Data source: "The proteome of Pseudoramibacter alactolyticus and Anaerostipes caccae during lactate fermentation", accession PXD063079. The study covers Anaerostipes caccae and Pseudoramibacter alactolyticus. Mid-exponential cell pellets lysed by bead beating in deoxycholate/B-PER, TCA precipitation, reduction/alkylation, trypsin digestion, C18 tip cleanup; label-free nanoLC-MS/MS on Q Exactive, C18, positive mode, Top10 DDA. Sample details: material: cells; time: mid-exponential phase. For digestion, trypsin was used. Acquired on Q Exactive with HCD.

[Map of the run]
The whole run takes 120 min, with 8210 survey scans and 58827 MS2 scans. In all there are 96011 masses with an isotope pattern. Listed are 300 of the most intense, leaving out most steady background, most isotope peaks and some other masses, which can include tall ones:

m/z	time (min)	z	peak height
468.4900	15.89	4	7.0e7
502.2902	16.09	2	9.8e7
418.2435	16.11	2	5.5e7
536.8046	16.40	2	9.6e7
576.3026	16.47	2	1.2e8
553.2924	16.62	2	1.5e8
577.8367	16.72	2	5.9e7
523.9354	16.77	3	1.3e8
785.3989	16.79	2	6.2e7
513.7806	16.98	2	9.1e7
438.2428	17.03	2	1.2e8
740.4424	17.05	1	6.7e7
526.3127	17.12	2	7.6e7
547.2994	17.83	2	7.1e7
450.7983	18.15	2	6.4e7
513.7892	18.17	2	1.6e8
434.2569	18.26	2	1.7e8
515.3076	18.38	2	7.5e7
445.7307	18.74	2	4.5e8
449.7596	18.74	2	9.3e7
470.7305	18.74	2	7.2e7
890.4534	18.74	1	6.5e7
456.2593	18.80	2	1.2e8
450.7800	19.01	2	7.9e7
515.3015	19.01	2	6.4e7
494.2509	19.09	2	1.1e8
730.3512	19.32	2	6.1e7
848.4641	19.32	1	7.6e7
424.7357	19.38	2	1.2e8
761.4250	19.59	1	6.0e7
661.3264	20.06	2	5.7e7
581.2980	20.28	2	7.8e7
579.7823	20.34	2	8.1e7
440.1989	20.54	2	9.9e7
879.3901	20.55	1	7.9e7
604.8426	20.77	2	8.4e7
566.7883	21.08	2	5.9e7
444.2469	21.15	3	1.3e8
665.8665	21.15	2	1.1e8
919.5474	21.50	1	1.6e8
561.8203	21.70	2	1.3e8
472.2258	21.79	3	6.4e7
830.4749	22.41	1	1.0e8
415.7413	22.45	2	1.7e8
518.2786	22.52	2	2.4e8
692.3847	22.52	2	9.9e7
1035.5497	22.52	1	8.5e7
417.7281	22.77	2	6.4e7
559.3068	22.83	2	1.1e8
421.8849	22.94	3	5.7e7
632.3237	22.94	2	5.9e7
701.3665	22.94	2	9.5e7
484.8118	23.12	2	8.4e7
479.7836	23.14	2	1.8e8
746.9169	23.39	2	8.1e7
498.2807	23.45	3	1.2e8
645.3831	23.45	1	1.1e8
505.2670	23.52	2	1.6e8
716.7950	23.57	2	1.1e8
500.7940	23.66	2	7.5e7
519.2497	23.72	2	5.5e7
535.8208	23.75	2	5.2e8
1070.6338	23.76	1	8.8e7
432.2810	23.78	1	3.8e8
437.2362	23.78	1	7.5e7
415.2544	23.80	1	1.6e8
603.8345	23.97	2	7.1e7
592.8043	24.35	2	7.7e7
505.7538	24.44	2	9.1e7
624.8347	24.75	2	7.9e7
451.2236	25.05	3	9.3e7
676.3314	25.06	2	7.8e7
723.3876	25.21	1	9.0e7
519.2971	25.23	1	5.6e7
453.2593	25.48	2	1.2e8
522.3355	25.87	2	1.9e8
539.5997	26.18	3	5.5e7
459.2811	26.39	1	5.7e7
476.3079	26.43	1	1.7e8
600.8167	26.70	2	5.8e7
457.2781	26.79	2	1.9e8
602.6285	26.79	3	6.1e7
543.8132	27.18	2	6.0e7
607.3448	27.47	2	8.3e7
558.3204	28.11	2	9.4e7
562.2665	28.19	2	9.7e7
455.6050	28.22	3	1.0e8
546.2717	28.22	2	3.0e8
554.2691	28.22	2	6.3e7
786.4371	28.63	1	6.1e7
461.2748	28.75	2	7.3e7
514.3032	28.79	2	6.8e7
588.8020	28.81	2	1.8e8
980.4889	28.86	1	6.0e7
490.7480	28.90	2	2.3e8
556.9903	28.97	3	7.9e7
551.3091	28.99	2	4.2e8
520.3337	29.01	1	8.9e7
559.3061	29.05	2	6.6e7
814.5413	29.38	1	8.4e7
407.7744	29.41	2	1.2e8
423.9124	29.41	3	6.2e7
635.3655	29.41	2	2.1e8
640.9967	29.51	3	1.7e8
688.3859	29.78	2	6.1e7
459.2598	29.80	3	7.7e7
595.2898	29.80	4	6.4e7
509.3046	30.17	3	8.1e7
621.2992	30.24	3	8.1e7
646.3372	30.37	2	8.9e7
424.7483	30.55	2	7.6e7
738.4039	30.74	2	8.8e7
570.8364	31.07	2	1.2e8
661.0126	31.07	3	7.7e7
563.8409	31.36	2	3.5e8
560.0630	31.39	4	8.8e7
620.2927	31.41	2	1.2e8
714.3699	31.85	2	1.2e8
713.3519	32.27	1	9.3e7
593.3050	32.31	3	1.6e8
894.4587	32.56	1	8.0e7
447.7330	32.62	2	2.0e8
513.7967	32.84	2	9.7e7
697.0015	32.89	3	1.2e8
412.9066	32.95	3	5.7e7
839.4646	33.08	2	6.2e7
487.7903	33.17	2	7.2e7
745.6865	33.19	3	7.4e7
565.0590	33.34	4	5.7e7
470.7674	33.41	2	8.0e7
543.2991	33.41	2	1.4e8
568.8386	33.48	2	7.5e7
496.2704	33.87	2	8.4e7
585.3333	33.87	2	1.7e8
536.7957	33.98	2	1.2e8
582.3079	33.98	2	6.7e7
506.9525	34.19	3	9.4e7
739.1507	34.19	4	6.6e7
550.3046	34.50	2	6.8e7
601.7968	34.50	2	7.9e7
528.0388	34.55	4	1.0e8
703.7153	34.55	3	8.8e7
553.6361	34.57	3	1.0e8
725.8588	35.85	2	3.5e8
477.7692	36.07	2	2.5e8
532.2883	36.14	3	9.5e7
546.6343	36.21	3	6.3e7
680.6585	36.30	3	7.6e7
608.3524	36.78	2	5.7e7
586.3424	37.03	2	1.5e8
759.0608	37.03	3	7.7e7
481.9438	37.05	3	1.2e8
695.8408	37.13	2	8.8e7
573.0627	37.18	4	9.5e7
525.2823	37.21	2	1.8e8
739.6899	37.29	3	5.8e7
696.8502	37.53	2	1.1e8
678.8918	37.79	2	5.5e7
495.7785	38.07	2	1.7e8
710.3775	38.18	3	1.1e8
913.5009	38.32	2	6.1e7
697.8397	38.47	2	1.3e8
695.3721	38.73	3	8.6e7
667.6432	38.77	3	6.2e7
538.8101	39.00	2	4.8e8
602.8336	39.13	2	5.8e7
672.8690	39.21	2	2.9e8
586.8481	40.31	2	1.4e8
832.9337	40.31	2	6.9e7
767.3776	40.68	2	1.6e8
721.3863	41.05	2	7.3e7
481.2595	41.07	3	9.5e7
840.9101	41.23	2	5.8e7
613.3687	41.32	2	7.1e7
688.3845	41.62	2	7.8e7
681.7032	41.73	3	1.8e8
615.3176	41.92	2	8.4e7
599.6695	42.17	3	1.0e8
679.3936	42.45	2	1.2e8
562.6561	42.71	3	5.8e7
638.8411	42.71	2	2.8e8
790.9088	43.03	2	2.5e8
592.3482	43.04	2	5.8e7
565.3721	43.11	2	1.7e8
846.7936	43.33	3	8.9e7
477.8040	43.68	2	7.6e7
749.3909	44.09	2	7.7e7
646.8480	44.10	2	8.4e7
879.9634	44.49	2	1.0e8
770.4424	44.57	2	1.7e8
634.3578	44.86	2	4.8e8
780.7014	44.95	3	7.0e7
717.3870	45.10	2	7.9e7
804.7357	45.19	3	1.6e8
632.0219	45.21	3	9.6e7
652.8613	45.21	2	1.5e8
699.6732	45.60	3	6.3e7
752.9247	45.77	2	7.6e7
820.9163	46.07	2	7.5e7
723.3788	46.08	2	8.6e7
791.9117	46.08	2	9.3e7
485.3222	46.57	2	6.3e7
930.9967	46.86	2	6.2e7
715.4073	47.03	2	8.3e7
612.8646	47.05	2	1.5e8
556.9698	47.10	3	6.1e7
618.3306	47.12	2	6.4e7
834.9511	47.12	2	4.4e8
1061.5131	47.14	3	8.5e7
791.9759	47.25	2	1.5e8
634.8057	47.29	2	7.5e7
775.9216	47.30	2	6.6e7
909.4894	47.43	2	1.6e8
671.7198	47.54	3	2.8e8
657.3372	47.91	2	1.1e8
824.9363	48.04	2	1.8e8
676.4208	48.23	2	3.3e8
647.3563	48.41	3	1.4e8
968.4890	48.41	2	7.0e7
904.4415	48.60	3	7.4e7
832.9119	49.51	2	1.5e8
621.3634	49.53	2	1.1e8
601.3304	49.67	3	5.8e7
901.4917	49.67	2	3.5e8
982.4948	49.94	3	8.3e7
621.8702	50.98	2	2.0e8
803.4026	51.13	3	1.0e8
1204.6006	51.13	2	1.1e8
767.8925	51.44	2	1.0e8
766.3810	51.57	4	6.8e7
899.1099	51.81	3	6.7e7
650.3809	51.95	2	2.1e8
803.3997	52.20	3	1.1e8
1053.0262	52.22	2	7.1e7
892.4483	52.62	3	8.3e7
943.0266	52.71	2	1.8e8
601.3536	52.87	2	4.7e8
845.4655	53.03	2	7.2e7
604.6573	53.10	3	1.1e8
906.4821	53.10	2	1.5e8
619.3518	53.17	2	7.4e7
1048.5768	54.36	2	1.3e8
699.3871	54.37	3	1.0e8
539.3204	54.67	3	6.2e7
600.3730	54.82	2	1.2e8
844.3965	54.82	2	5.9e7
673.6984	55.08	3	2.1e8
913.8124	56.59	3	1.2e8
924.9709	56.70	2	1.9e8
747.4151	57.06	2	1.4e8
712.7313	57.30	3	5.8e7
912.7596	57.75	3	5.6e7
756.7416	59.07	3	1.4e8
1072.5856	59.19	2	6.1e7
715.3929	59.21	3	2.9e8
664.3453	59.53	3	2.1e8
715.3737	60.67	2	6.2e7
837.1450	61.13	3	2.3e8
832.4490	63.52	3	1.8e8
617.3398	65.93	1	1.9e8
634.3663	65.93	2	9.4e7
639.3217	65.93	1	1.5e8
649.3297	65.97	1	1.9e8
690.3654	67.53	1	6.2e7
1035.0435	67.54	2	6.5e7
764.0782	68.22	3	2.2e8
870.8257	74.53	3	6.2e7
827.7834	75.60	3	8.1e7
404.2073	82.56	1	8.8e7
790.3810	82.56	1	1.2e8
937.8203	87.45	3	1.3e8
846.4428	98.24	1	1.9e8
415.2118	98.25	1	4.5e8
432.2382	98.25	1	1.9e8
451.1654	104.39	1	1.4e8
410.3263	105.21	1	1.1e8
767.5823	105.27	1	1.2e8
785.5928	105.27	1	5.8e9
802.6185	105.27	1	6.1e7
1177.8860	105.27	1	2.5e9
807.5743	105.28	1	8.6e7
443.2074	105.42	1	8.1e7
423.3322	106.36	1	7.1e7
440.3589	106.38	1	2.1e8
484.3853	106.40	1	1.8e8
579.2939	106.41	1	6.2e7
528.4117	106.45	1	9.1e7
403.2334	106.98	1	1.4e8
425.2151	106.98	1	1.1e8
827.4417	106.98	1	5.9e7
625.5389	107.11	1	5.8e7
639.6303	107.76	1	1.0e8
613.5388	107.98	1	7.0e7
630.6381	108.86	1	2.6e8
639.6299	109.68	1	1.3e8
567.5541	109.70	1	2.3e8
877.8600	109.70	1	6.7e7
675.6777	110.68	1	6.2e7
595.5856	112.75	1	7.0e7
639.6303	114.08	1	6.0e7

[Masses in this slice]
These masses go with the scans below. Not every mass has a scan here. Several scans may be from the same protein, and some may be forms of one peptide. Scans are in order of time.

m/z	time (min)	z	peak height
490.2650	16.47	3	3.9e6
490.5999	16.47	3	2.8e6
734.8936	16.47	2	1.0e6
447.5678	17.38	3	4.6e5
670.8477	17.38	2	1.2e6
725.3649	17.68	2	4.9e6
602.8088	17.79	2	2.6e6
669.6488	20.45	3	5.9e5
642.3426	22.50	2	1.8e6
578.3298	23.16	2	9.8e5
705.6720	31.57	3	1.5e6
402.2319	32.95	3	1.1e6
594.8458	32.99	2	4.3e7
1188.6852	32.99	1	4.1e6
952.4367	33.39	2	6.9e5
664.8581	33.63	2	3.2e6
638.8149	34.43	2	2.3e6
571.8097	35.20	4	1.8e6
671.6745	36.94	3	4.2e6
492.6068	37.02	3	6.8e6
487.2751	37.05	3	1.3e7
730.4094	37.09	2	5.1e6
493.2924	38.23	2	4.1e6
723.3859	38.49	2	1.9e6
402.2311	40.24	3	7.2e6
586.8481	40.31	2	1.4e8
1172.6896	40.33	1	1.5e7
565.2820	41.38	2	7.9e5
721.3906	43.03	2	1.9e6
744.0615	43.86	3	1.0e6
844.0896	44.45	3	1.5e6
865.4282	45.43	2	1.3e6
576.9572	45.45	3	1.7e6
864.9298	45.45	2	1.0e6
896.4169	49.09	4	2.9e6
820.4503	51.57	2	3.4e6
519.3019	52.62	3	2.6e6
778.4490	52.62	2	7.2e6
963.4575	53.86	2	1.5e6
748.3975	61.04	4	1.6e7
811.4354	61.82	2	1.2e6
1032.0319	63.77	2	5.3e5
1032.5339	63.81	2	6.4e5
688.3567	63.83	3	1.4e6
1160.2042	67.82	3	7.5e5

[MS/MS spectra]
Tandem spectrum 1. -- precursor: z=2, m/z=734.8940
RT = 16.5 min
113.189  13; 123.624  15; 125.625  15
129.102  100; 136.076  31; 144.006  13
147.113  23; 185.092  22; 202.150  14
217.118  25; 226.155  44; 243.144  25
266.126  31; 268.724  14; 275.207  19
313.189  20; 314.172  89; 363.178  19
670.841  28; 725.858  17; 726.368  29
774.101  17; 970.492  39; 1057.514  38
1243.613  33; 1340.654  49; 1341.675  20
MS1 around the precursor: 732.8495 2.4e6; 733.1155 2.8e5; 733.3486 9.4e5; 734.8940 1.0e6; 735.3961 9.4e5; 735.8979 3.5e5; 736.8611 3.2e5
Peptide call: KPSVSPSYAYNKK (99%)
Assignments: y1 (147.11), y2 (275.21), y8 (970.49), y9 (1057.51), y11 (1243.61), y12++ (670.84), b2 (226.16), b3 (313.19), y1-H2O (129.10), parent-NH3++ (726.37), imm(Y) (136.08)

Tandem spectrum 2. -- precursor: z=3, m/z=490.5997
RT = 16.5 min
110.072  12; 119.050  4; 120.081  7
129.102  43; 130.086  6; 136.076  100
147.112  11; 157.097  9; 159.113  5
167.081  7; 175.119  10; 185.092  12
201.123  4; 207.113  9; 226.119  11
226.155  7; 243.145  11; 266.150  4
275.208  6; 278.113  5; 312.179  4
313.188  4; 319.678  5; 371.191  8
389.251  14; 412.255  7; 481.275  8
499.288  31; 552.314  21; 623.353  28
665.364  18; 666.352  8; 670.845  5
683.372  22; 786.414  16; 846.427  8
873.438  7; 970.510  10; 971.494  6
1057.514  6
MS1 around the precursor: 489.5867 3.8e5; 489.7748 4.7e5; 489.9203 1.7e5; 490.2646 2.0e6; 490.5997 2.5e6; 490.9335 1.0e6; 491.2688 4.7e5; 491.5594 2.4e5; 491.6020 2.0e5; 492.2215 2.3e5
Peptide call: KPSVSPSYAYNKK picked at isotope +1 (99%)
Assignments: y1 (147.11), y2 (275.21), y3 (389.25), y4 (552.31), y5 (623.35), y5++ (312.18), y6 (786.41), y12++ (670.85), b2 (226.16), b3 (313.19), b3++ (157.10), b4 (412.26), b5 (499.29), b7 (683.37), b8 (846.43), y1-H2O (129.10), y1-NH3 (130.09), b5-H2O (481.28), b7-H2O (665.36), b7-NH3 (666.35), internal PS-H2O (167.08), internal PS (185.09), internal NK (243.15), internal YN (278.11), internal PSVS (371.19), imm(Y) (136.08)

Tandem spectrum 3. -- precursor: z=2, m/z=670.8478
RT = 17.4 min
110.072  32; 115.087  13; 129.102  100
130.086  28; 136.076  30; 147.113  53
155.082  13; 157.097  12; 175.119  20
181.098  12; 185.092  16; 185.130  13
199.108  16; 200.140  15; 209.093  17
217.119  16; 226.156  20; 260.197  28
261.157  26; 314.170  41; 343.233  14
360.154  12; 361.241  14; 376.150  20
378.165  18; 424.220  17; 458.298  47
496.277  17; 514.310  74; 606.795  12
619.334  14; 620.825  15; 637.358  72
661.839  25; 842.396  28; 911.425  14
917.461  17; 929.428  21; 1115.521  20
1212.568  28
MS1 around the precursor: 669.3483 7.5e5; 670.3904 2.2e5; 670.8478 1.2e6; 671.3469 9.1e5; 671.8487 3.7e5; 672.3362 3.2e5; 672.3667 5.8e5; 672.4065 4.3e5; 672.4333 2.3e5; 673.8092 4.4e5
Relative to scan 1, this peptide measures about 128.09 Da lighter. Shared peaks include scan 1's b2 and y1. Shifted by that mass, divided by the ion's charge: that scan's y8 to 842.40 (y7 here), y9 to 929.43 (y8 here), y11 to 1115.52 (y10 here), y12++ to 606.80 (y11++ here).
Peptide call: KPSVSPSYAYNK (99%)
Assignments: y1 (147.11), y2 (261.16), y3 (424.22), y7 (842.40), y8 (929.43), y10 (1115.52), y11 (1212.57), y11++ (606.80), b2 (226.16), b9 (917.46), y1-H2O (129.10), y1-NH3 (130.09), y8-H2O (911.43), parent-H2O++ (661.84), imm(Y) (136.08)

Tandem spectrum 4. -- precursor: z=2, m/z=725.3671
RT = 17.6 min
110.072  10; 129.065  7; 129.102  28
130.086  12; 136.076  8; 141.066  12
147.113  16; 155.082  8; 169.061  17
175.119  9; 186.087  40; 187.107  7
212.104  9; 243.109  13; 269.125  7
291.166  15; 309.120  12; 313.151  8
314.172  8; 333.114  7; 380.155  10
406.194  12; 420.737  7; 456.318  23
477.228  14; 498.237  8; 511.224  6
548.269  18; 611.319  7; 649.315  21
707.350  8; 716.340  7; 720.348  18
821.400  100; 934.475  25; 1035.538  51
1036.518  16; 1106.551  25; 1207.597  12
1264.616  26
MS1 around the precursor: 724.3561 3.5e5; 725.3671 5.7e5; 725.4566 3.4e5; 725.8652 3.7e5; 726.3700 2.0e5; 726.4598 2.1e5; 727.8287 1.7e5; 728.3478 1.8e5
Peptide call: GQGTATITATAADGSK (99%)
Assignments: y1 (147.11), y3 (291.17), y4 (406.19), y5 (477.23), y6 (548.27), y7 (649.32), y8 (720.35), y9 (821.40), y10 (934.48), y11 (1035.54), y12 (1106.55), y13 (1207.60), y14 (1264.62), b2 (186.09), b3 (243.11), y1-H2O (129.10), y1-NH3 (130.09), b2-NH3 (169.06), b6-H2O (498.24), b7-H2O (611.32)

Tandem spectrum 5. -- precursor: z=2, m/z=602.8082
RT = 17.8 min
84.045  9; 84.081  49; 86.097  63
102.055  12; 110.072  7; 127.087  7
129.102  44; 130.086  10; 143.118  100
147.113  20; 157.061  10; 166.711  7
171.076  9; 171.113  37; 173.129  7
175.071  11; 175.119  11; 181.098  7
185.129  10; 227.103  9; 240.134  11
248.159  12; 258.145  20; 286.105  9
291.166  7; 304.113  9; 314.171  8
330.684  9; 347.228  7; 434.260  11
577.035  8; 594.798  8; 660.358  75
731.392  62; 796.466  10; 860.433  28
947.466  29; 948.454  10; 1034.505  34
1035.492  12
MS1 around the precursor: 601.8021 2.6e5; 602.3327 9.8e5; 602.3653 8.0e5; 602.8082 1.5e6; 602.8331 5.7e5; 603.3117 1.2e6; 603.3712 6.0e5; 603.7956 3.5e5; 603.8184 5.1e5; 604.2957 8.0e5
Peptide call: GLSSEAPESTVK (99%)
Assignments: y1 (147.11), y3 (347.23), y4 (434.26), y6 (660.36), y6++ (330.68), y7 (731.39), y8 (860.43), y9 (947.47), y10 (1034.51), b2 (171.11), b3 (258.15), y1-H2O (129.10), y1-NH3 (130.09), b3-H2O (240.13), a2 (143.12), internal SS-H2O (157.06), internal SS (175.07), internal PE (227.10), internal SSE-H2O (286.11), internal SSE (304.11), imm(E-H2O) (84.05), imm(K-NH3) (84.08), imm(L/I) (86.10), imm(E) (102.06)

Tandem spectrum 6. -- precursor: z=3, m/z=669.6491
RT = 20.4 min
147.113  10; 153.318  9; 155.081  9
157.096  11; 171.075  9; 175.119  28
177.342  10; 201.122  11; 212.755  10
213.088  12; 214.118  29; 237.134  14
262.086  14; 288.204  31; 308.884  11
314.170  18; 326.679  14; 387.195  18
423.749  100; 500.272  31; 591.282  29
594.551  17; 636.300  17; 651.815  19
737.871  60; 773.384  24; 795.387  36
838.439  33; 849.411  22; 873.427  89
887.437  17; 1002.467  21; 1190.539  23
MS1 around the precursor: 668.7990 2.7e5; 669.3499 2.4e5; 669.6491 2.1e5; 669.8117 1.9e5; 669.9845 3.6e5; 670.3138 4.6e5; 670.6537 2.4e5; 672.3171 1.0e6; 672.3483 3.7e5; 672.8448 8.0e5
Peptide call: TC[Carbamidomethyl]GVDKRPEDMTEAEIR (90%)
Assignments: y1 (175.12), y2 (288.20), y7 (849.41), y10 (1190.54), y12++ (737.87), y13++ (795.39), y15++ (873.43), b2 (262.09), internal AEI (314.17)

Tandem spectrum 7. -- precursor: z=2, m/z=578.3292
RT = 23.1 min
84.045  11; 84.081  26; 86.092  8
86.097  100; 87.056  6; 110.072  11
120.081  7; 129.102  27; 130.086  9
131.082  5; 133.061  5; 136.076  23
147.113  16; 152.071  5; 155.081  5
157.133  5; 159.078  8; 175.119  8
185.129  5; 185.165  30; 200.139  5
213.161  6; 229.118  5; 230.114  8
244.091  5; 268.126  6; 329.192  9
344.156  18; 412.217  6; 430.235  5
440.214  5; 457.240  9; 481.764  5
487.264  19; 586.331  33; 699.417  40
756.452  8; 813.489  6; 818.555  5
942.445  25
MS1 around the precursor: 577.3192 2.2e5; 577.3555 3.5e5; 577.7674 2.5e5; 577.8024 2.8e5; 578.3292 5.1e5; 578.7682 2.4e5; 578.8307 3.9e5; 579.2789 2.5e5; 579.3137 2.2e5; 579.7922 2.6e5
Peptide call: TGANIIVGTPGR (99%)
Assignments: y1 (175.12), y3 (329.19), y4 (430.24), y5 (487.26), y6 (586.33), y7 (699.42), b2 (159.08), b3 (230.11), b4 (344.16), b5 (457.24), b5-NH3 (440.21), a2 (131.08), internal PG (155.08), internal IV-CO (185.17), internal IV (213.16), imm(L/I) (86.10), imm(N) (87.06)

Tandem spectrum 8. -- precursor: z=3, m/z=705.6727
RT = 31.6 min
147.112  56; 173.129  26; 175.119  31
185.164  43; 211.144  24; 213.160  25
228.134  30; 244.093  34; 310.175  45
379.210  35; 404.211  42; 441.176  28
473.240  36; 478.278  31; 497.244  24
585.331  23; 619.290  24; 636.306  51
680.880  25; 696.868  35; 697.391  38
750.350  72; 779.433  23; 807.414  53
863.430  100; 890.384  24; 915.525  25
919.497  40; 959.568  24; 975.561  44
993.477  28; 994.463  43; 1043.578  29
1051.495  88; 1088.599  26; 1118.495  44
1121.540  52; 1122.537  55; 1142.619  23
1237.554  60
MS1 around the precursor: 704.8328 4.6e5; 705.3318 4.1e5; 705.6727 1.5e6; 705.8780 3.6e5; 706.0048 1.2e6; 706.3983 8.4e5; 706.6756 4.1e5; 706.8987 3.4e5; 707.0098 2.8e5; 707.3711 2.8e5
Peptide call: LQHVTNNADAGMINYYYK (99%)
Assignments: y1 (147.11), y2 (310.18), y3 (473.24), y4 (636.31), y5 (750.35), y6 (863.43), y7 (994.46), y8 (1051.50), y9 (1122.54), y10 (1237.55), y10++ (619.29), b3 (379.21), b4 (478.28), b7 (807.41), b7++ (404.21), b9 (993.48), b9++ (497.24), b11 (1121.54), internal IN (228.13), internal DAG (244.09), internal NYY (441.18)

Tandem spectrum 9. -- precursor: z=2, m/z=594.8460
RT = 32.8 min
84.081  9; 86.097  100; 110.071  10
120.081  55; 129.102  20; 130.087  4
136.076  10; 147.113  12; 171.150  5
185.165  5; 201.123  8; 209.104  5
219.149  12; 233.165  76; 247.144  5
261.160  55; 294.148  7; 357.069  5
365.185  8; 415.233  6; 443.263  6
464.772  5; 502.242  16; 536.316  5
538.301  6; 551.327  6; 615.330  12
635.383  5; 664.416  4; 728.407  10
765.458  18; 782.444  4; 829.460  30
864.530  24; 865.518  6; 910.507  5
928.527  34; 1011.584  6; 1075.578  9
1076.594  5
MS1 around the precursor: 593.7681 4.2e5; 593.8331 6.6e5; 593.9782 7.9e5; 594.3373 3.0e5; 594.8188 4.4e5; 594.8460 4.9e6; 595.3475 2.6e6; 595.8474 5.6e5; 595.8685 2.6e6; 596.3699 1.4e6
Peptide call: IFVTLLHAM[Oxidation]K (99%)
Assignments: y1 (147.11), y2 (294.15), y3 (365.19), y4 (502.24), y5 (615.33), y6 (728.41), y7 (829.46), y7++ (415.23), y8 (928.53), y8++ (464.77), y9++ (538.30), b2 (261.16), y1-H2O (129.10), y1-NH3 (130.09), y5-CH4SO (551.33), y6-CH4SO (664.42), y7-CH4SO (765.46), y8-CH4SO (864.53), y8-H2O (910.51), b4-H2O (443.26), a2 (233.17), internal VT (201.12), internal HA (209.10), internal FV-CO (219.15), internal FV (247.14), imm(K-NH3) (84.08), imm(L/I) (86.10), imm(H) (110.07), imm(F) (120.08)

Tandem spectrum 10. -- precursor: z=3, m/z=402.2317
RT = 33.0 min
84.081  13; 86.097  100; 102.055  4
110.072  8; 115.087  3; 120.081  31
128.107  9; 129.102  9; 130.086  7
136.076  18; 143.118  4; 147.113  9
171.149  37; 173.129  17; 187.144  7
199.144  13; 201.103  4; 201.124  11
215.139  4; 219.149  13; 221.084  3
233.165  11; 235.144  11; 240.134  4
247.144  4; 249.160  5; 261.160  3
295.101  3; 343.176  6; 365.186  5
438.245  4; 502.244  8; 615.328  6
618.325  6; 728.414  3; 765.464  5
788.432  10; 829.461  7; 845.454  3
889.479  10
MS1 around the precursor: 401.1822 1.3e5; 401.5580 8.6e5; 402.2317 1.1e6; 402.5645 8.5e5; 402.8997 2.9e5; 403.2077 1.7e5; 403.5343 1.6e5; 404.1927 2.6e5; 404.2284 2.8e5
Peptide call: no confident match

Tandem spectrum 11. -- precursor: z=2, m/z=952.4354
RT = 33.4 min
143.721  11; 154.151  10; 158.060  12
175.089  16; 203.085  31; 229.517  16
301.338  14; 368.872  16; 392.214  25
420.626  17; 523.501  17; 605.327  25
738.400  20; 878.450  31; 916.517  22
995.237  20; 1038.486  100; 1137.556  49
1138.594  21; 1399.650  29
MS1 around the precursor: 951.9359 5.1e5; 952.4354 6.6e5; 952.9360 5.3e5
Peptide call: AMAETDFVC[Carbamidomethyl]SSVNVGSTK picked at isotope +1 (90%)
Assignments: y4 (392.21), y6 (605.33), y9 (878.45), y10 (1038.49), y11 (1137.56), y13 (1399.65), b2 (203.09), a2 (175.09)

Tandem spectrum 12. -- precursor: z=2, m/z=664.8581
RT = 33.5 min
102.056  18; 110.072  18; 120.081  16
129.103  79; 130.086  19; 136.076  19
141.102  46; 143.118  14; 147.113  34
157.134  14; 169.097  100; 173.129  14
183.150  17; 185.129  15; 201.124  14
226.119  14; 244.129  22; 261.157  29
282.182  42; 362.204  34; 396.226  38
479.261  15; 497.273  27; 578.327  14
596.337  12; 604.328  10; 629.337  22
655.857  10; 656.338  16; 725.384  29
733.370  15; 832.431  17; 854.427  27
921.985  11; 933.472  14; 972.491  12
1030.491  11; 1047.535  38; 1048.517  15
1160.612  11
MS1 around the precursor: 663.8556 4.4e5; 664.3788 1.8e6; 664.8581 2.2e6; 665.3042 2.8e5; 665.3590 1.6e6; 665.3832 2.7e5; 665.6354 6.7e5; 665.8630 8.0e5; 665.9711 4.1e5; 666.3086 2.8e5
Peptide call: [Acetyl]-ININEVIETNK (95%)
Assignments: y1 (147.11), y2 (261.16), y3 (362.20), y5 (604.33), b4 (497.27), b6 (725.38), y1-H2O (129.10), y1-NH3 (130.09), y2-NH3 (244.13), b4-H2O (479.26), parent-H2O++ (655.86), parent-NH3++ (656.34), imm(E) (102.06)

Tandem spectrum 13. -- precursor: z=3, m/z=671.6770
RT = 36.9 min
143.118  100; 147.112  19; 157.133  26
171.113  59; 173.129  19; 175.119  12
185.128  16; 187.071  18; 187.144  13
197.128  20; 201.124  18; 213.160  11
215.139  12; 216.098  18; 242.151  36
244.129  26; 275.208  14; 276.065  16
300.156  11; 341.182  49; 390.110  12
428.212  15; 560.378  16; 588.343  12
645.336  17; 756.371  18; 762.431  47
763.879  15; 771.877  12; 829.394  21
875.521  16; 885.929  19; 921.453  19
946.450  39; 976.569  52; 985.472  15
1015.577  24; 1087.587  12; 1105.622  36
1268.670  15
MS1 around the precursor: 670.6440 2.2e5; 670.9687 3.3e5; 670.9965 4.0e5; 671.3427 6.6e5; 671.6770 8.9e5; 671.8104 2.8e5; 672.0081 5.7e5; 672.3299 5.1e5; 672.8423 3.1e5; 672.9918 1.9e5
Peptide call: GIALDC[Carbamidomethyl]NYETISDATLKK picked at isotope +1 (99%)
Assignments: y1 (147.11), y2 (275.21), y5 (560.38), y7 (762.43), y8 (875.52), y9 (976.57), y10 (1105.62), y11 (1268.67), y13++ (771.88), y14++ (829.39), y15++ (885.93), y16++ (921.45), b2 (171.11), b3 (242.15), a2 (143.12), internal IA-CO (157.13), internal IS-CO (173.13), internal IA (185.13), internal DA (187.07), internal TI-CO (187.14), internal TI-H2O (197.13), internal IS (201.12), internal TI (215.14), internal DC[Carbamidomethyl] (276.07), internal ALD (300.16), internal DC[Carbamidomethyl]N (390.11)

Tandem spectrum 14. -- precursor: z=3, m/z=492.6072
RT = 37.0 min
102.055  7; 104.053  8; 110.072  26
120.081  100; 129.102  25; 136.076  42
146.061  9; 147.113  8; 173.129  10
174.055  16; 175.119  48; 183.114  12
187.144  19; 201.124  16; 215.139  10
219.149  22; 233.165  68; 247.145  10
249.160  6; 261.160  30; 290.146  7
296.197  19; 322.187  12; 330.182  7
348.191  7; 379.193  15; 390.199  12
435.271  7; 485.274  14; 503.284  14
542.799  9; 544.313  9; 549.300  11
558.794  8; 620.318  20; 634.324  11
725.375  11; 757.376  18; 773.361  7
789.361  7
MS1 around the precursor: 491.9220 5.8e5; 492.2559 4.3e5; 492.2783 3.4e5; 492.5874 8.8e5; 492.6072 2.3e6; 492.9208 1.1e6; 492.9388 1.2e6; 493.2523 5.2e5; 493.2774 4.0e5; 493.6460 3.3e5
Peptide call: no peptide assigned

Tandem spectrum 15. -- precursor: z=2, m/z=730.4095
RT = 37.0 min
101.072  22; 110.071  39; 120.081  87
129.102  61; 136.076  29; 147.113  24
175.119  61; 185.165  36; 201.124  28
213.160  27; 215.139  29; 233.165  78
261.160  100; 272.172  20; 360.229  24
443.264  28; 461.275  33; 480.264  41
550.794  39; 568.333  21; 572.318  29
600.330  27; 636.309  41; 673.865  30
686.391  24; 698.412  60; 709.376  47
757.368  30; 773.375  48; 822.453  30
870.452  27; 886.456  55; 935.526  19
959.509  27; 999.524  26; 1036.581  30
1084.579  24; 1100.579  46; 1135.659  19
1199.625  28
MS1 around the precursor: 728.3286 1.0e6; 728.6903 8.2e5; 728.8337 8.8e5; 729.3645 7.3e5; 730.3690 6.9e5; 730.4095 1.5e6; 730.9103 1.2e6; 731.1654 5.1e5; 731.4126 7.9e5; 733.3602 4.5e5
Against scan 9, the neutral mass is about 271.13 Da heavier. The peaks in common include that scan's b2. Shifted by that mass: scan 9's y3 to 636.31 (y5 here), y4 to 773.38 (y6 here), y5 to 886.46 (y7 here), y6 to 999.52 (y8 here), y7 to 1100.58 (y9 here).
Peptide call: IFVTLLHAM[Oxidation]KDR (99%)
Assignments: y1 (175.12), y5 (636.31), y6 (773.38), y7 (886.46), y8 (999.52), y9 (1100.58), y9++ (550.79), y10++ (600.33), y11++ (673.87), b2 (261.16), b3 (360.23), b4 (461.28), y5-CH4SO (572.32), y6-CH4SO (709.38), y7-CH4SO (822.45), y9-CH4SO (1036.58), y10-CH4SO (1135.66), y10-CH4SO++ (568.33), b4-H2O (443.26), a2 (233.17), parent-CH4SO++ (698.41), internal VT (201.12), internal TL (215.14), imm(H) (110.07), imm(F) (120.08)

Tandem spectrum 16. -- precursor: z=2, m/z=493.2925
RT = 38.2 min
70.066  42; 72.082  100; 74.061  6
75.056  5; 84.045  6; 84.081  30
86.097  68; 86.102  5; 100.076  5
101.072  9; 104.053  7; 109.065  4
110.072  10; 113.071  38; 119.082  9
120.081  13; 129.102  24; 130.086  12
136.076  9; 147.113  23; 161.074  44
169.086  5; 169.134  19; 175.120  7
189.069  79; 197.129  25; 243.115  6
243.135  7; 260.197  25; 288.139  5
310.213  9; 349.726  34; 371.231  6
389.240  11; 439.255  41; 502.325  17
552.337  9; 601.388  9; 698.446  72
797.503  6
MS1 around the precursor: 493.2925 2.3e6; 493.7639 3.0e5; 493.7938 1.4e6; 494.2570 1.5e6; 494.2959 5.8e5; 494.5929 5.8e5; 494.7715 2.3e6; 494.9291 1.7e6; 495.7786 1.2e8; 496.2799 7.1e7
Peptide call: GMVPVIEIK (99%)
Assignments: y1 (147.11), y2 (260.20), y3 (389.24), y4 (502.33), y5 (601.39), y6 (698.45), y6++ (349.73), b2 (189.07), b3 (288.14), y1-H2O (129.10), y1-NH3 (130.09), y3-H2O (371.23), a2 (161.07), internal VP-CO (169.13), internal VP (197.13), internal IE (243.14), internal PVI (310.21), internal PVIE (439.26), internal PVIEI (552.34), imm(P) (70.07), imm(V) (72.08), imm(E-H2O) (84.05), imm(K-NH3) (84.08), imm(L/I) (86.10), imm(M) (104.05)

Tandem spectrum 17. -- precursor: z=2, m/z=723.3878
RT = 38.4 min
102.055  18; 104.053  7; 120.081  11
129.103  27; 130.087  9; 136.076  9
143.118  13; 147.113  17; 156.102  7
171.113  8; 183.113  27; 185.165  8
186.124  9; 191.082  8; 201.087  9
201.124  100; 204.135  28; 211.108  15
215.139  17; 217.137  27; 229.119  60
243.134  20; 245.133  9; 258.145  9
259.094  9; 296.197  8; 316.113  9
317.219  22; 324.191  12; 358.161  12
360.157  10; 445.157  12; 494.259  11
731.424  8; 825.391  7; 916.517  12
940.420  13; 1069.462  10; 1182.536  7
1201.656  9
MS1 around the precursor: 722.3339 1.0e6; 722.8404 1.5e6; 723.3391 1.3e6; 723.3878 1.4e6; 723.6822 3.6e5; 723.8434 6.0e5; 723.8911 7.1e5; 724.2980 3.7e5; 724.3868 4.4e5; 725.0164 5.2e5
Peptide call: MIDAVNAGALTLEK (90%)
Assignments: y1 (147.11), y7 (731.42), y9 (916.52), y12 (1201.66), b2 (245.13), b3 (360.16), y1-H2O (129.10), y1-NH3 (130.09), y2-H2O (258.15), b9-H2O (825.39), a2 (217.14), imm(E) (102.06), imm(M) (104.05)

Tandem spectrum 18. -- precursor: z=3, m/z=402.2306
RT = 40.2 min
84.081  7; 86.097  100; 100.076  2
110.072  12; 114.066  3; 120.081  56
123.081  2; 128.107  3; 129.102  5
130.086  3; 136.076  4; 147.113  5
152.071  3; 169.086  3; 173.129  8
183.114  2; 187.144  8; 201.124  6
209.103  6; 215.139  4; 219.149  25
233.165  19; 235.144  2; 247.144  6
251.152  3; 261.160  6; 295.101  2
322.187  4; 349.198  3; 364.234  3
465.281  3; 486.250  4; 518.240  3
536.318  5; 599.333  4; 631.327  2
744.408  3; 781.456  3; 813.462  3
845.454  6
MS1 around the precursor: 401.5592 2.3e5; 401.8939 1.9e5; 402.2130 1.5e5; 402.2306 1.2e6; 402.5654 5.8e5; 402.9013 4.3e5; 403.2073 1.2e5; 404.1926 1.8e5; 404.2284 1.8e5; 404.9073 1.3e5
Against scan 9, the neutral mass is about 15.99 Da heavier. Recurring here: scan 9's b2 and y1. Moved by the same mass: that scan's y4 to 518.24, y5 to 631.33, y6 to 744.41, y7 to 845.45.
Peptide call: IFVTLLH[Oxidation]AM[Oxidation]K (75%)
Assignments: y1 (147.11), y4 (518.24), y5 (631.33), y6 (744.41), y7 (845.45), b2 (261.16), y1-H2O (129.10), y1-NH3 (130.09), y7-CH4SO (781.46), a2 (233.17), internal VT-CO (173.13), internal VT-H2O (183.11), internal TL-CO (187.14), internal VT (201.12), internal TL (215.14), internal FV-CO (219.15), internal FV (247.14), imm(K-NH3) (84.08), imm(L/I) (86.10), imm(H) (110.07), imm(F) (120.08)

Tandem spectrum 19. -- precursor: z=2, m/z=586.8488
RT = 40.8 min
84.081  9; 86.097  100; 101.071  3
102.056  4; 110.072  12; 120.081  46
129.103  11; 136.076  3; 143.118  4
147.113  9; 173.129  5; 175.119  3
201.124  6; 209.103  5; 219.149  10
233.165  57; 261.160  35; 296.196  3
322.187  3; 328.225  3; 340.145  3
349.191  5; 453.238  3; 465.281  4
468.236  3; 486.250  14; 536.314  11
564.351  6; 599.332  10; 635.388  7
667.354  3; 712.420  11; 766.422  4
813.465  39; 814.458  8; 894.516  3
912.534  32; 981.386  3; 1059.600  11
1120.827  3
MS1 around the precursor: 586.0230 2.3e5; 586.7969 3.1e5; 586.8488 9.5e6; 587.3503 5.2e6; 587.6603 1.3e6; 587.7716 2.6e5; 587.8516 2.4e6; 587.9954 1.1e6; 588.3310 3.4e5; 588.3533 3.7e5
Compared with scan 9, the neutral mass is about 15.99 Da lighter. Shared peaks include scan 9's b2 and y1. Shifted by that mass: scan 9's y3 to 349.19, y4 to 486.25, y5 to 599.33, y6 to 712.42, y7 to 813.47.
Peptide call: IFVTLLHAMK (99%)
Assignments: y1 (147.11), y3 (349.19), y4 (486.25), y5 (599.33), y6 (712.42), y7 (813.47), y8 (912.53), y9 (1059.60), b2 (261.16), y1-H2O (129.10), y4-H2O (468.24), y8-H2O (894.52), a2 (233.17), internal VT-CO (173.13), internal VT (201.12), internal HA (209.10), internal LHA (322.19), internal TLL (328.23), internal HAM (340.15), internal TLLH (465.28), imm(K-NH3) (84.08), imm(L/I) (86.10), imm(H) (110.07), imm(F) (120.08)

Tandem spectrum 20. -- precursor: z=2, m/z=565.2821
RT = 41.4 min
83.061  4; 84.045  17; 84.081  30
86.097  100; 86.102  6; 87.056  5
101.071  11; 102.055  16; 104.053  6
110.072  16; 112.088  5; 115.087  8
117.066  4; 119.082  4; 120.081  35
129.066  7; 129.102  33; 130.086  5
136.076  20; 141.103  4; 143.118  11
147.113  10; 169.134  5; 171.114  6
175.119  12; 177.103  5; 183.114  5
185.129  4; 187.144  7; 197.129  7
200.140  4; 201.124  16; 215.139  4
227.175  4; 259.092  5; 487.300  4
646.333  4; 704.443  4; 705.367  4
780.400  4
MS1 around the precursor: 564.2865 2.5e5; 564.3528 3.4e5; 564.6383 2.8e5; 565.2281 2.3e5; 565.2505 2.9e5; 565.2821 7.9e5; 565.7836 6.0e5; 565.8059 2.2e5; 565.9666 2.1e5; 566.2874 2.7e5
Peptide call: unassigned

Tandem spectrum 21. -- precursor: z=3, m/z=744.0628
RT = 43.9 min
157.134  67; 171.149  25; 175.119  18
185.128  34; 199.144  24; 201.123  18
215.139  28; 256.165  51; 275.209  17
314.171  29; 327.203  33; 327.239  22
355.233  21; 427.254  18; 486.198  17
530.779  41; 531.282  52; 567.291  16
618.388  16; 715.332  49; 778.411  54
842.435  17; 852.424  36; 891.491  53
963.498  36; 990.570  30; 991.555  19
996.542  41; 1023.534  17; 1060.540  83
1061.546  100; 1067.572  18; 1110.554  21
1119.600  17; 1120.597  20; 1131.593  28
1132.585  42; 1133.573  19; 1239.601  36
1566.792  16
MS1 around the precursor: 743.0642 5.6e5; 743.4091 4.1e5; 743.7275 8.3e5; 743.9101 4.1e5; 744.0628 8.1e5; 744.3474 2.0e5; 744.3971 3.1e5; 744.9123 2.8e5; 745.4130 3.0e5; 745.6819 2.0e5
Peptide call: AIELVHGENFEVLC[Carbamidomethyl]ETIKK picked at isotope +1 (99%)
Assignments: y2 (275.21), y5 (618.39), y6 (778.41), y7 (891.49), y8 (990.57), y9 (1119.60), y13 (1566.79), y14++ (852.42), b2 (185.13), b3 (314.17), b4 (427.25), b9 (963.50), b10 (1110.55), b11 (1239.60), a2 (157.13), y9 13C (1120.60)

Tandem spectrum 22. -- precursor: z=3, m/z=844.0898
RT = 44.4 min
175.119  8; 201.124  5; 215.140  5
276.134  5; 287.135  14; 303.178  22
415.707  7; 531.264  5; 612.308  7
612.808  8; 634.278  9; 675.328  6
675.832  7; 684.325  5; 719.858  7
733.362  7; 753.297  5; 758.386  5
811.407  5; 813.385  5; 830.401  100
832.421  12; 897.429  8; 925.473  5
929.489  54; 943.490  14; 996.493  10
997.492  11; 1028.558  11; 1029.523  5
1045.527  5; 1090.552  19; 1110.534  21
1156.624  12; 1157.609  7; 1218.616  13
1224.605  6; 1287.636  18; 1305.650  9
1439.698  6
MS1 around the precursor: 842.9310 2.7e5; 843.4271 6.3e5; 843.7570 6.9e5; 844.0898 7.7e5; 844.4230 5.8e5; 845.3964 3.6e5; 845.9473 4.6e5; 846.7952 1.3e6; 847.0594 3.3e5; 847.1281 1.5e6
Peptide call: KGGVM[Oxidation]ASSYVGGLSGAFIPVSEDQR picked at isotope +2 (99%)
Assignments: y1 (175.12), y2 (303.18), y5 (634.28), y7 (830.40), y7++ (415.71), y8 (943.49), y9 (1090.55), y11 (1218.62), y12 (1305.65), b9 (897.43), b10 (996.49), b12 (1110.53), b13++ (612.31), b15++ (684.33), b16++ (719.86), y7-NH3 (813.39), y8-H2O (925.47), y12-H2O (1287.64), y15-NH3++ (758.39), b15-H2O++ (675.33), b15-NH3++ (675.83), internal LS (201.12), internal GAF (276.13), b13++ 13C (612.81), b10 13C (997.49)

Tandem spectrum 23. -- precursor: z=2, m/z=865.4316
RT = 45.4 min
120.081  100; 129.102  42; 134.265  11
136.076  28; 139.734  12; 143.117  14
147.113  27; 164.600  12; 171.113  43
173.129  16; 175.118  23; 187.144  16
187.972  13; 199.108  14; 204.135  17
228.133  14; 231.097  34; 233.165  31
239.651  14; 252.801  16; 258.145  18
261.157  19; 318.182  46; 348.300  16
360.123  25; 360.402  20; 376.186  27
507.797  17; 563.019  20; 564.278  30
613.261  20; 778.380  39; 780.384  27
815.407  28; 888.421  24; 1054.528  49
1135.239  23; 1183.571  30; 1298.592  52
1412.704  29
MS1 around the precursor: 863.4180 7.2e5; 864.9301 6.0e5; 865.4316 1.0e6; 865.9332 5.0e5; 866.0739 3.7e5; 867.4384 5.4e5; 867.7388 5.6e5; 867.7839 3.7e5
Peptide call: VAFLDEYLDVC[Carbamidomethyl]KEK picked at isotope +1 (99%)
Assignments: y1 (147.11), y4 (564.28), y6 (778.38), y8 (1054.53), y9 (1183.57), y10 (1298.59), y13++ (815.41), b2 (171.11), b3 (318.18), y1-H2O (129.10), y2-H2O (258.15), a2 (143.12), internal FLD (376.19), imm(F) (120.08), imm(Y) (136.08)

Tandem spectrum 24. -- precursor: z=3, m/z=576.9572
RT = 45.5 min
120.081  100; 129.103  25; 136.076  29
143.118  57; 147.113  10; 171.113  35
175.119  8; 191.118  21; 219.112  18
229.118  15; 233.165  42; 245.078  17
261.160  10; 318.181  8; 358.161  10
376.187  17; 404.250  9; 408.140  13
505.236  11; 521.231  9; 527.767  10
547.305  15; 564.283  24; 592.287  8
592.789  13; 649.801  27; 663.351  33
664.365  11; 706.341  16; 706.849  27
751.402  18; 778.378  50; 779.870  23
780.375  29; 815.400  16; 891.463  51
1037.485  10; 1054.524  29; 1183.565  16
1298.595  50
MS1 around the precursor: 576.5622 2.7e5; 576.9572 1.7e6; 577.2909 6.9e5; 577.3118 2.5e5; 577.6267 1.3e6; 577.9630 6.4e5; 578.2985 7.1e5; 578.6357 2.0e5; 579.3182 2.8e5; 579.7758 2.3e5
Peptide call: VAFLDEYLDVC[Carbamidomethyl]KEK (99%)
Assignments: y1 (147.11), y3 (404.25), y4 (564.28), y5 (663.35), y6 (778.38), y7 (891.46), y8 (1054.52), y8++ (527.77), y9 (1183.57), y9++ (592.29), y10 (1298.60), y10++ (649.80), y11++ (706.34), y12++ (779.87), y13++ (815.40), b2 (171.11), b3 (318.18), y1-H2O (129.10), y8-NH3 (1037.49), a2 (143.12), internal AF-CO (191.12), internal AF (219.11), internal LD (229.12), internal FL-CO (233.17), internal DE (245.08), internal FL (261.16), internal LDE (358.16), internal FLD (376.19), internal DEY (408.14), imm(F) (120.08), imm(Y) (136.08), y11++ 13C (706.85), y12++ 13C (780.38)

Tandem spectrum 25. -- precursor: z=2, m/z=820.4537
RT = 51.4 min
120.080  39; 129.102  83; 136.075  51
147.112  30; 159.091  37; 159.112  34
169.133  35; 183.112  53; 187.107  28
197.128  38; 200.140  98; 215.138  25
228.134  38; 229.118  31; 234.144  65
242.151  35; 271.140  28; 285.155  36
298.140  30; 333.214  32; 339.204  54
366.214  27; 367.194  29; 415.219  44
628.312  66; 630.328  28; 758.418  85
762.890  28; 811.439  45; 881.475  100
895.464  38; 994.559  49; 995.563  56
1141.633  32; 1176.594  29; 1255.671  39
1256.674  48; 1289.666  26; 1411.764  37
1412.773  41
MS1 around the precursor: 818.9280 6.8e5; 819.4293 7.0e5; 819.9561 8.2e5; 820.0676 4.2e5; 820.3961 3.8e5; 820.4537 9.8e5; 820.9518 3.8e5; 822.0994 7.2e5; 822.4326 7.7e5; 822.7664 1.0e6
Peptide call: QVGVNFLGGYSALVSK picked at isotope +1 (99%)
Assignments: y1 (147.11), y2 (234.14), y3 (333.21), y9 (881.48), y10 (994.56), y11 (1141.63), y12 (1255.67), y14 (1411.76), b2 (228.13), b3 (285.16), b7 (758.42), y1-H2O (129.10), b4-H2O (366.21), b4-NH3 (367.19), b6-NH3 (628.31), b13-NH3 (1289.67), a2 (200.14), parent-NH3++ (811.44), internal VS-CO (159.11), internal VS (187.11), internal GVN (271.14), imm(F) (120.08), imm(Y) (136.08), y10 13C (995.56), y12 13C (1256.67), y14 13C (1412.77)

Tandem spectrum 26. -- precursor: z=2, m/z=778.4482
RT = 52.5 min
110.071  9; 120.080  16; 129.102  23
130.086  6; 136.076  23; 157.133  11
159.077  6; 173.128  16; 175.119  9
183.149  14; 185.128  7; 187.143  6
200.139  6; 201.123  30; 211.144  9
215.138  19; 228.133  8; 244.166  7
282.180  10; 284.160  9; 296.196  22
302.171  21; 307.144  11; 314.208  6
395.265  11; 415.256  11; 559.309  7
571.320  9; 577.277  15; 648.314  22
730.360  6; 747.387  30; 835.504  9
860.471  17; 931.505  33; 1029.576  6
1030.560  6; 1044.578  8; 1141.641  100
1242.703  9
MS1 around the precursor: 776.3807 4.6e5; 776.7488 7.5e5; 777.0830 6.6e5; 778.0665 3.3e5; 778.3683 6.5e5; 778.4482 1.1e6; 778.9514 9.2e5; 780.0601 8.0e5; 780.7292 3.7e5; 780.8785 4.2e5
Peptide call: ISITPIALVAGNVC[Carbamidomethyl]K (99%)
Assignments: y2 (307.14), y5 (577.28), y6 (648.31), y7 (747.39), y8 (860.47), y9 (931.51), y10 (1044.58), y11 (1141.64), y11++ (571.32), b2 (201.12), b3 (314.21), b4 (415.26), y1-H2O (129.10), y1-NH3 (130.09), y7-NH3 (730.36), b3-H2O (296.20), a2 (173.13), internal IA-CO (157.13), internal PI-CO (183.15), internal IA (185.13), internal IT-CO (187.14), internal PI (211.14), internal IT (215.14), internal VAG (228.13), internal PIA (282.18), internal SIT-H2O (284.16), internal SIT (302.17), internal PIAL (395.27)

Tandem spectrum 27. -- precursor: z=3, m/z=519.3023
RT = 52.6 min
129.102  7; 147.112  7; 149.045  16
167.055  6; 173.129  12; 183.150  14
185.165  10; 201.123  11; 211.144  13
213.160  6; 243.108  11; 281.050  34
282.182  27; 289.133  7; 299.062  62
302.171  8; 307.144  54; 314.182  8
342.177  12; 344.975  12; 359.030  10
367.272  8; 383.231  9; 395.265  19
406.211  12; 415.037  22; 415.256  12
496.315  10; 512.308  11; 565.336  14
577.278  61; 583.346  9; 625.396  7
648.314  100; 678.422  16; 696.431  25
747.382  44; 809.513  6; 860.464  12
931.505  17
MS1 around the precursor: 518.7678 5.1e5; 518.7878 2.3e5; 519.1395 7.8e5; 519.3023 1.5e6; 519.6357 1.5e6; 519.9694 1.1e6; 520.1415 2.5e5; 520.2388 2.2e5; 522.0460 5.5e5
Same neutral mass as scan 26, at another charge and at about the same time. Recurring here: scan 26's b2, b4, y2, y5, y6, y7, y8 and y9.
Peptide call: ISITPIALVAGNVC[Carbamidomethyl]K (99%)
Assignments: y1 (147.11), y2 (307.14), y3 (406.21), y5 (577.28), y6 (648.31), y7 (747.38), y8 (860.46), y9 (931.51), b2 (201.12), b4 (415.26), b5 (512.31), b6 (625.40), b7 (696.43), b8 (809.51), y1-H2O (129.10), y2-H2O (289.13), b7-H2O (678.42), a2 (173.13), internal PI-CO (183.15), internal LV-CO (185.17), internal PI (211.14), internal LV (213.16), internal AGN (243.11), internal PIA (282.18), internal SIT (302.17), internal VAGN (342.18), internal TPIA (383.23), internal PIAL (395.27)

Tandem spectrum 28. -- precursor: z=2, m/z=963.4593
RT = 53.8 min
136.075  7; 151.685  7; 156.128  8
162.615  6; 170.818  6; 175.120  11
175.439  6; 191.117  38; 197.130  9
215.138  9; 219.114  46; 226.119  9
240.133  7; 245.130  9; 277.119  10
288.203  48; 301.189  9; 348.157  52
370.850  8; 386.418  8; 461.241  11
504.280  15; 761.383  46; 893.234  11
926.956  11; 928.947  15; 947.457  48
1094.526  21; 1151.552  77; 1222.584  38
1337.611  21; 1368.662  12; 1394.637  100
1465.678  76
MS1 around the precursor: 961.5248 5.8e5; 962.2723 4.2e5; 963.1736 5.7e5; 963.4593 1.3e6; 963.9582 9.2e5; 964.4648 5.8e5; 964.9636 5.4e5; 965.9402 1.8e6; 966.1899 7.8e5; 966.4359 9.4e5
Peptide call: AFELAGDAGFWGAETDIR (99%)
Assignments: y1 (175.12), y2 (288.20), y4 (504.28), y7 (761.38), y8 (947.46), y9 (1094.53), y10 (1151.55), y11 (1222.58), y12 (1337.61), y13 (1394.64), y14 (1465.68), b2 (219.11), b3 (348.16), b4 (461.24), a2 (191.12), internal FE (277.12)

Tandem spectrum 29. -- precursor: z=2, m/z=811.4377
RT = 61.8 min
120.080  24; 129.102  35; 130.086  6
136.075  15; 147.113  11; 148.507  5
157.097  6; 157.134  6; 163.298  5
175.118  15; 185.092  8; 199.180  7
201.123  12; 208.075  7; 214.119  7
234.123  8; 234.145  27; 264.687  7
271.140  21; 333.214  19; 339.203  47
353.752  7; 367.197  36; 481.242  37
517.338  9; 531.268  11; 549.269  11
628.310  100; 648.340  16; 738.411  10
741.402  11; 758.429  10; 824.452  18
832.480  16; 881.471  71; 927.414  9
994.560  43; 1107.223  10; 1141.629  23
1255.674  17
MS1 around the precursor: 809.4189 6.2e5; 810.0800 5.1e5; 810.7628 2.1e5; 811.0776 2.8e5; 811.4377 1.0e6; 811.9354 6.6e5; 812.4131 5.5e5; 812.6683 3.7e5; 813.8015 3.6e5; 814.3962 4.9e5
Peptide call: [Gln->pyro-Glu]-QVGVNFLGGYSALVSK (99%)
Assignments: y1 (147.11), y2 (234.15), y3 (333.21), y5 (517.34), y8 (824.45), y9 (881.47), y10 (994.56), y11 (1141.63), y12 (1255.67), b4 (367.20), b5 (481.24), b6 (628.31), b7 (741.40), y1-H2O (129.10), y1-NH3 (130.09), a4 (339.20), internal VG (157.10), internal VN (214.12), internal GVN (271.14), imm(F) (120.08), imm(Y) (136.08)

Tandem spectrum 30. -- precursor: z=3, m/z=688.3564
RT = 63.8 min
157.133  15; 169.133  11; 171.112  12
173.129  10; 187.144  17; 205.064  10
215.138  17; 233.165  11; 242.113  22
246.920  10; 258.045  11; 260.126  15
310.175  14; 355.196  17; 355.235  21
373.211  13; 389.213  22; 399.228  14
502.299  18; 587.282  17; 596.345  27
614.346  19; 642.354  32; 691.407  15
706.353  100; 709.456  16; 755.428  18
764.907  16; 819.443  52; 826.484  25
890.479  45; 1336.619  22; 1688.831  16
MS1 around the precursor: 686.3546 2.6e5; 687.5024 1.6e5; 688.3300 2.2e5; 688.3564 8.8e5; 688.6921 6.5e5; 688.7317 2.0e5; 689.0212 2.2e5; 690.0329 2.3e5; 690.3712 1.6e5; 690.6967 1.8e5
Peptide call: ASTIAGLIADEMALGM[Oxidation]INQK (90%)
Assignments: y3 (389.21), y4 (502.30), y6 (706.35), y7 (819.44), y8 (890.48), y12 (1336.62), b3 (260.13), b4 (373.21), b7 (614.35), y6-CH4SO (642.35), y8-CH4SO (826.48), b3-H2O (242.11), b4-H2O (355.20), b7-H2O (596.35), internal GL (171.11), internal TI-CO (187.14), internal GM[Oxidation] (205.06), internal TI (215.14), internal IAGL (355.24)

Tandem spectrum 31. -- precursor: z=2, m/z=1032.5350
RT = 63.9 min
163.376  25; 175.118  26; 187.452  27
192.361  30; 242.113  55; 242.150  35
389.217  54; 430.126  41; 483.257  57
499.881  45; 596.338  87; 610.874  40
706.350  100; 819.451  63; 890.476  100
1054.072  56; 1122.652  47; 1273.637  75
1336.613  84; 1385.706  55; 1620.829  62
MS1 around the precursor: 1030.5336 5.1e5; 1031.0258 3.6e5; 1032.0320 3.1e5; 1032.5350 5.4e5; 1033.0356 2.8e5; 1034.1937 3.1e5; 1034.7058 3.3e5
Peptide call: ASTIAGLIADEMALGM[Oxidation]INQK picked at isotope +1 (90%)
Assignments: y3 (389.22), y6 (706.35), y7 (819.45), y8 (890.48), y12 (1336.61), y13-CH4SO (1385.71), b3-H2O (242.11), b6-H2O (483.26), b7-H2O (596.34), internal IAG (242.15)

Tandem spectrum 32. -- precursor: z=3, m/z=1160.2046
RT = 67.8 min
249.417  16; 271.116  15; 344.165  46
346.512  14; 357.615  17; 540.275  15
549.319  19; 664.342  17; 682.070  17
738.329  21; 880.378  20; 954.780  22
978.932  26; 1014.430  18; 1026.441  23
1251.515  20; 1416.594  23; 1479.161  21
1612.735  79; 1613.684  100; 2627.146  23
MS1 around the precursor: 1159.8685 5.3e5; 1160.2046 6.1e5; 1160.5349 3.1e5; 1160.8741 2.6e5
Peptide call: DVGDQVEFGGLLGYAPVM[Oxidation]PVNEFSC[Carbamidomethyl]DDFINR picked at isotope +2 (55%)
Assignments: y4 (549.32), y5 (664.34), y8 (1026.44), y11 (1416.59), y13 (1612.74), y14++ (880.38), internal PVM[Oxidation] (344.17)

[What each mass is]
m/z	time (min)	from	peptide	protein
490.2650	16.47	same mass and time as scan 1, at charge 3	KPSVSPSYAYNKK	Bacterial group 2 Ig-like protein (B0M9B0)
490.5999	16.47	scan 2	KPSVSPSYAYNKK picked at isotope +1	Bacterial group 2 Ig-like protein (B0M9B0)
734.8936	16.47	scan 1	KPSVSPSYAYNKK	Bacterial group 2 Ig-like protein (B0M9B0)
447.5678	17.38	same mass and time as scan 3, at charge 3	KPSVSPSYAYNK	Bacterial group 2 Ig-like protein (B0M9B0)
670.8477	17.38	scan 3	KPSVSPSYAYNK	Bacterial group 2 Ig-like protein (B0M9B0)
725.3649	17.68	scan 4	GQGTATITATAADGSK	Bacterial group 2 Ig-like protein (B0M9B0)
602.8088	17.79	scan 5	GLSSEAPESTVK	Bacterial group 2 Ig-like protein (B0M9B0)
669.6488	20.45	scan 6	TC[Carbamidomethyl]GVDKRPEDMTEAEIR	Bacterial group 2 Ig-like protein (B0M9B0)
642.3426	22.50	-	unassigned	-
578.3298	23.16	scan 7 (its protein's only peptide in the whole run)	TGANIIVGTPGR	ATP-dependent RNA helicase CshA (B0MI30) (rests on one peptide)
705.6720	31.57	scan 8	LQHVTNNADAGMINYYYK	Bacterial group 2 Ig-like protein (B0M9B0)
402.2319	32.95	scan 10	unassigned	-
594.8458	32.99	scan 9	IFVTLLHAM[Oxidation]K	Acetyl-CoA acetyltransferase (B0M9N4)
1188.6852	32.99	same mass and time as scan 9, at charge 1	IFVTLLHAM[Oxidation]K	Acetyl-CoA acetyltransferase (B0M9N4)
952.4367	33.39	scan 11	AMAETDFVC[Carbamidomethyl]SSVNVGSTK picked at isotope +1	UPF0210 protein ANACAC_01812 (B0ME19)
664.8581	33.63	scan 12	[Acetyl]-ININEVIETNK	UPF0210 protein ANACAC_01812 (B0ME19)
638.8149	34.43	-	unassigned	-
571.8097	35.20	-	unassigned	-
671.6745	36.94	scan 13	GIALDC[Carbamidomethyl]NYETISDATLKK picked at isotope +1	Bacterial group 2 Ig-like protein (B0M9B0)
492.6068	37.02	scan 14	unassigned	-
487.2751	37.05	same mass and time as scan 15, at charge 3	IFVTLLHAM[Oxidation]KDR	Acetyl-CoA acetyltransferase (B0M9N4)
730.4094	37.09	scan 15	IFVTLLHAM[Oxidation]KDR	Acetyl-CoA acetyltransferase (B0M9N4)
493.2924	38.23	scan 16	GMVPVIEIK	Bacterial group 2 Ig-like protein (B0M9B0)
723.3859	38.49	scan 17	MIDAVNAGALTLEK	UPF0210 protein ANACAC_01812 (B0ME19)
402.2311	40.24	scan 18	IFVTLLH[Oxidation]AM[Oxidation]K (uncertain)	Acetyl-CoA acetyltransferase (B0M9N4), if the peptide is right
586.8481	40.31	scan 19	IFVTLLHAMK	Acetyl-CoA acetyltransferase (B0M9N4)
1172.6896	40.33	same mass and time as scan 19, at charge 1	IFVTLLHAMK	Acetyl-CoA acetyltransferase (B0M9N4)
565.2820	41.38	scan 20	unassigned	-
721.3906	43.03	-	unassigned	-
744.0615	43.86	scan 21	AIELVHGENFEVLC[Carbamidomethyl]ETIKK picked at isotope +1	UPF0210 protein ANACAC_01812 (B0ME19)
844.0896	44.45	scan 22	KGGVM[Oxidation]ASSYVGGLSGAFIPVSEDQR picked at isotope +2	UPF0210 protein ANACAC_01812 (B0ME19)
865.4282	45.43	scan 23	VAFLDEYLDVC[Carbamidomethyl]KEK picked at isotope +1	Bacterial group 2 Ig-like protein (B0M9B0)
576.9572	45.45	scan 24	VAFLDEYLDVC[Carbamidomethyl]KEK	Bacterial group 2 Ig-like protein (B0M9B0)
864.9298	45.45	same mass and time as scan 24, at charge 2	VAFLDEYLDVC[Carbamidomethyl]KEK	Bacterial group 2 Ig-like protein (B0M9B0)
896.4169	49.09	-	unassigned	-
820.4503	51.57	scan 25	QVGVNFLGGYSALVSK picked at isotope +1	UPF0210 protein ANACAC_01812 (B0ME19)
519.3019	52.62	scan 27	ISITPIALVAGNVC[Carbamidomethyl]K	UPF0210 protein ANACAC_01812 (B0ME19)
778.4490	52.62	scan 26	ISITPIALVAGNVC[Carbamidomethyl]K	UPF0210 protein ANACAC_01812 (B0ME19)
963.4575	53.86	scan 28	AFELAGDAGFWGAETDIR	Bacterial group 2 Ig-like protein (B0M9B0)
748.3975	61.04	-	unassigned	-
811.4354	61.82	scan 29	[Gln->pyro-Glu]-QVGVNFLGGYSALVSK	UPF0210 protein ANACAC_01812 (B0ME19)
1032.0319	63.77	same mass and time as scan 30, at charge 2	ASTIAGLIADEMALGM[Oxidation]INQK	UPF0210 protein ANACAC_01812 (B0ME19)
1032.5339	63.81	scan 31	ASTIAGLIADEMALGM[Oxidation]INQK picked at isotope +1	UPF0210 protein ANACAC_01812 (B0ME19)
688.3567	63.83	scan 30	ASTIAGLIADEMALGM[Oxidation]INQK	UPF0210 protein ANACAC_01812 (B0ME19)
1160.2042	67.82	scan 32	DVGDQVEFGGLLGYAPVM[Oxidation]PVNEFSC[Carbamidomethyl]DDFINR picked at isotope +2 (uncertain)	UPF0210 protein ANACAC_01812 (B0ME19), if the peptide is right

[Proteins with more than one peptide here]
- Scans 1, 2, 3, 4, 5, 6, 8, 13, 16, 23, 24 and 28: 10 peptides of Bacterial group 2 Ig-like protein (ANACAC_00212, B0M9B0, Anaerostipes caccae). These scans cover residues 140-152, 175-190, 215-244, 262-278, 300-322, 385-402 and 404-421 of its 458 residues.
- Scans 9, 15 and 19: 2 peptides of Acetyl-CoA acetyltransferase (ANACAC_00256, B0M9N4, Anaerostipes caccae). These scans cover residues 358-369 of its 393 residues. Scan 18 may belong here too.
- Scans 11, 12, 17, 21, 22, 25, 26, 27, 29, 30 and 31: 8 peptides of UPF0210 protein ANACAC_01812 (ANACAC_01812, B0ME19, Anaerostipes caccae). These scans cover residues 2-12, 76-90, 108-123, 139-156, 229-247, 318-356 and 379-398 of its 454 residues. Scan 32 may belong here too.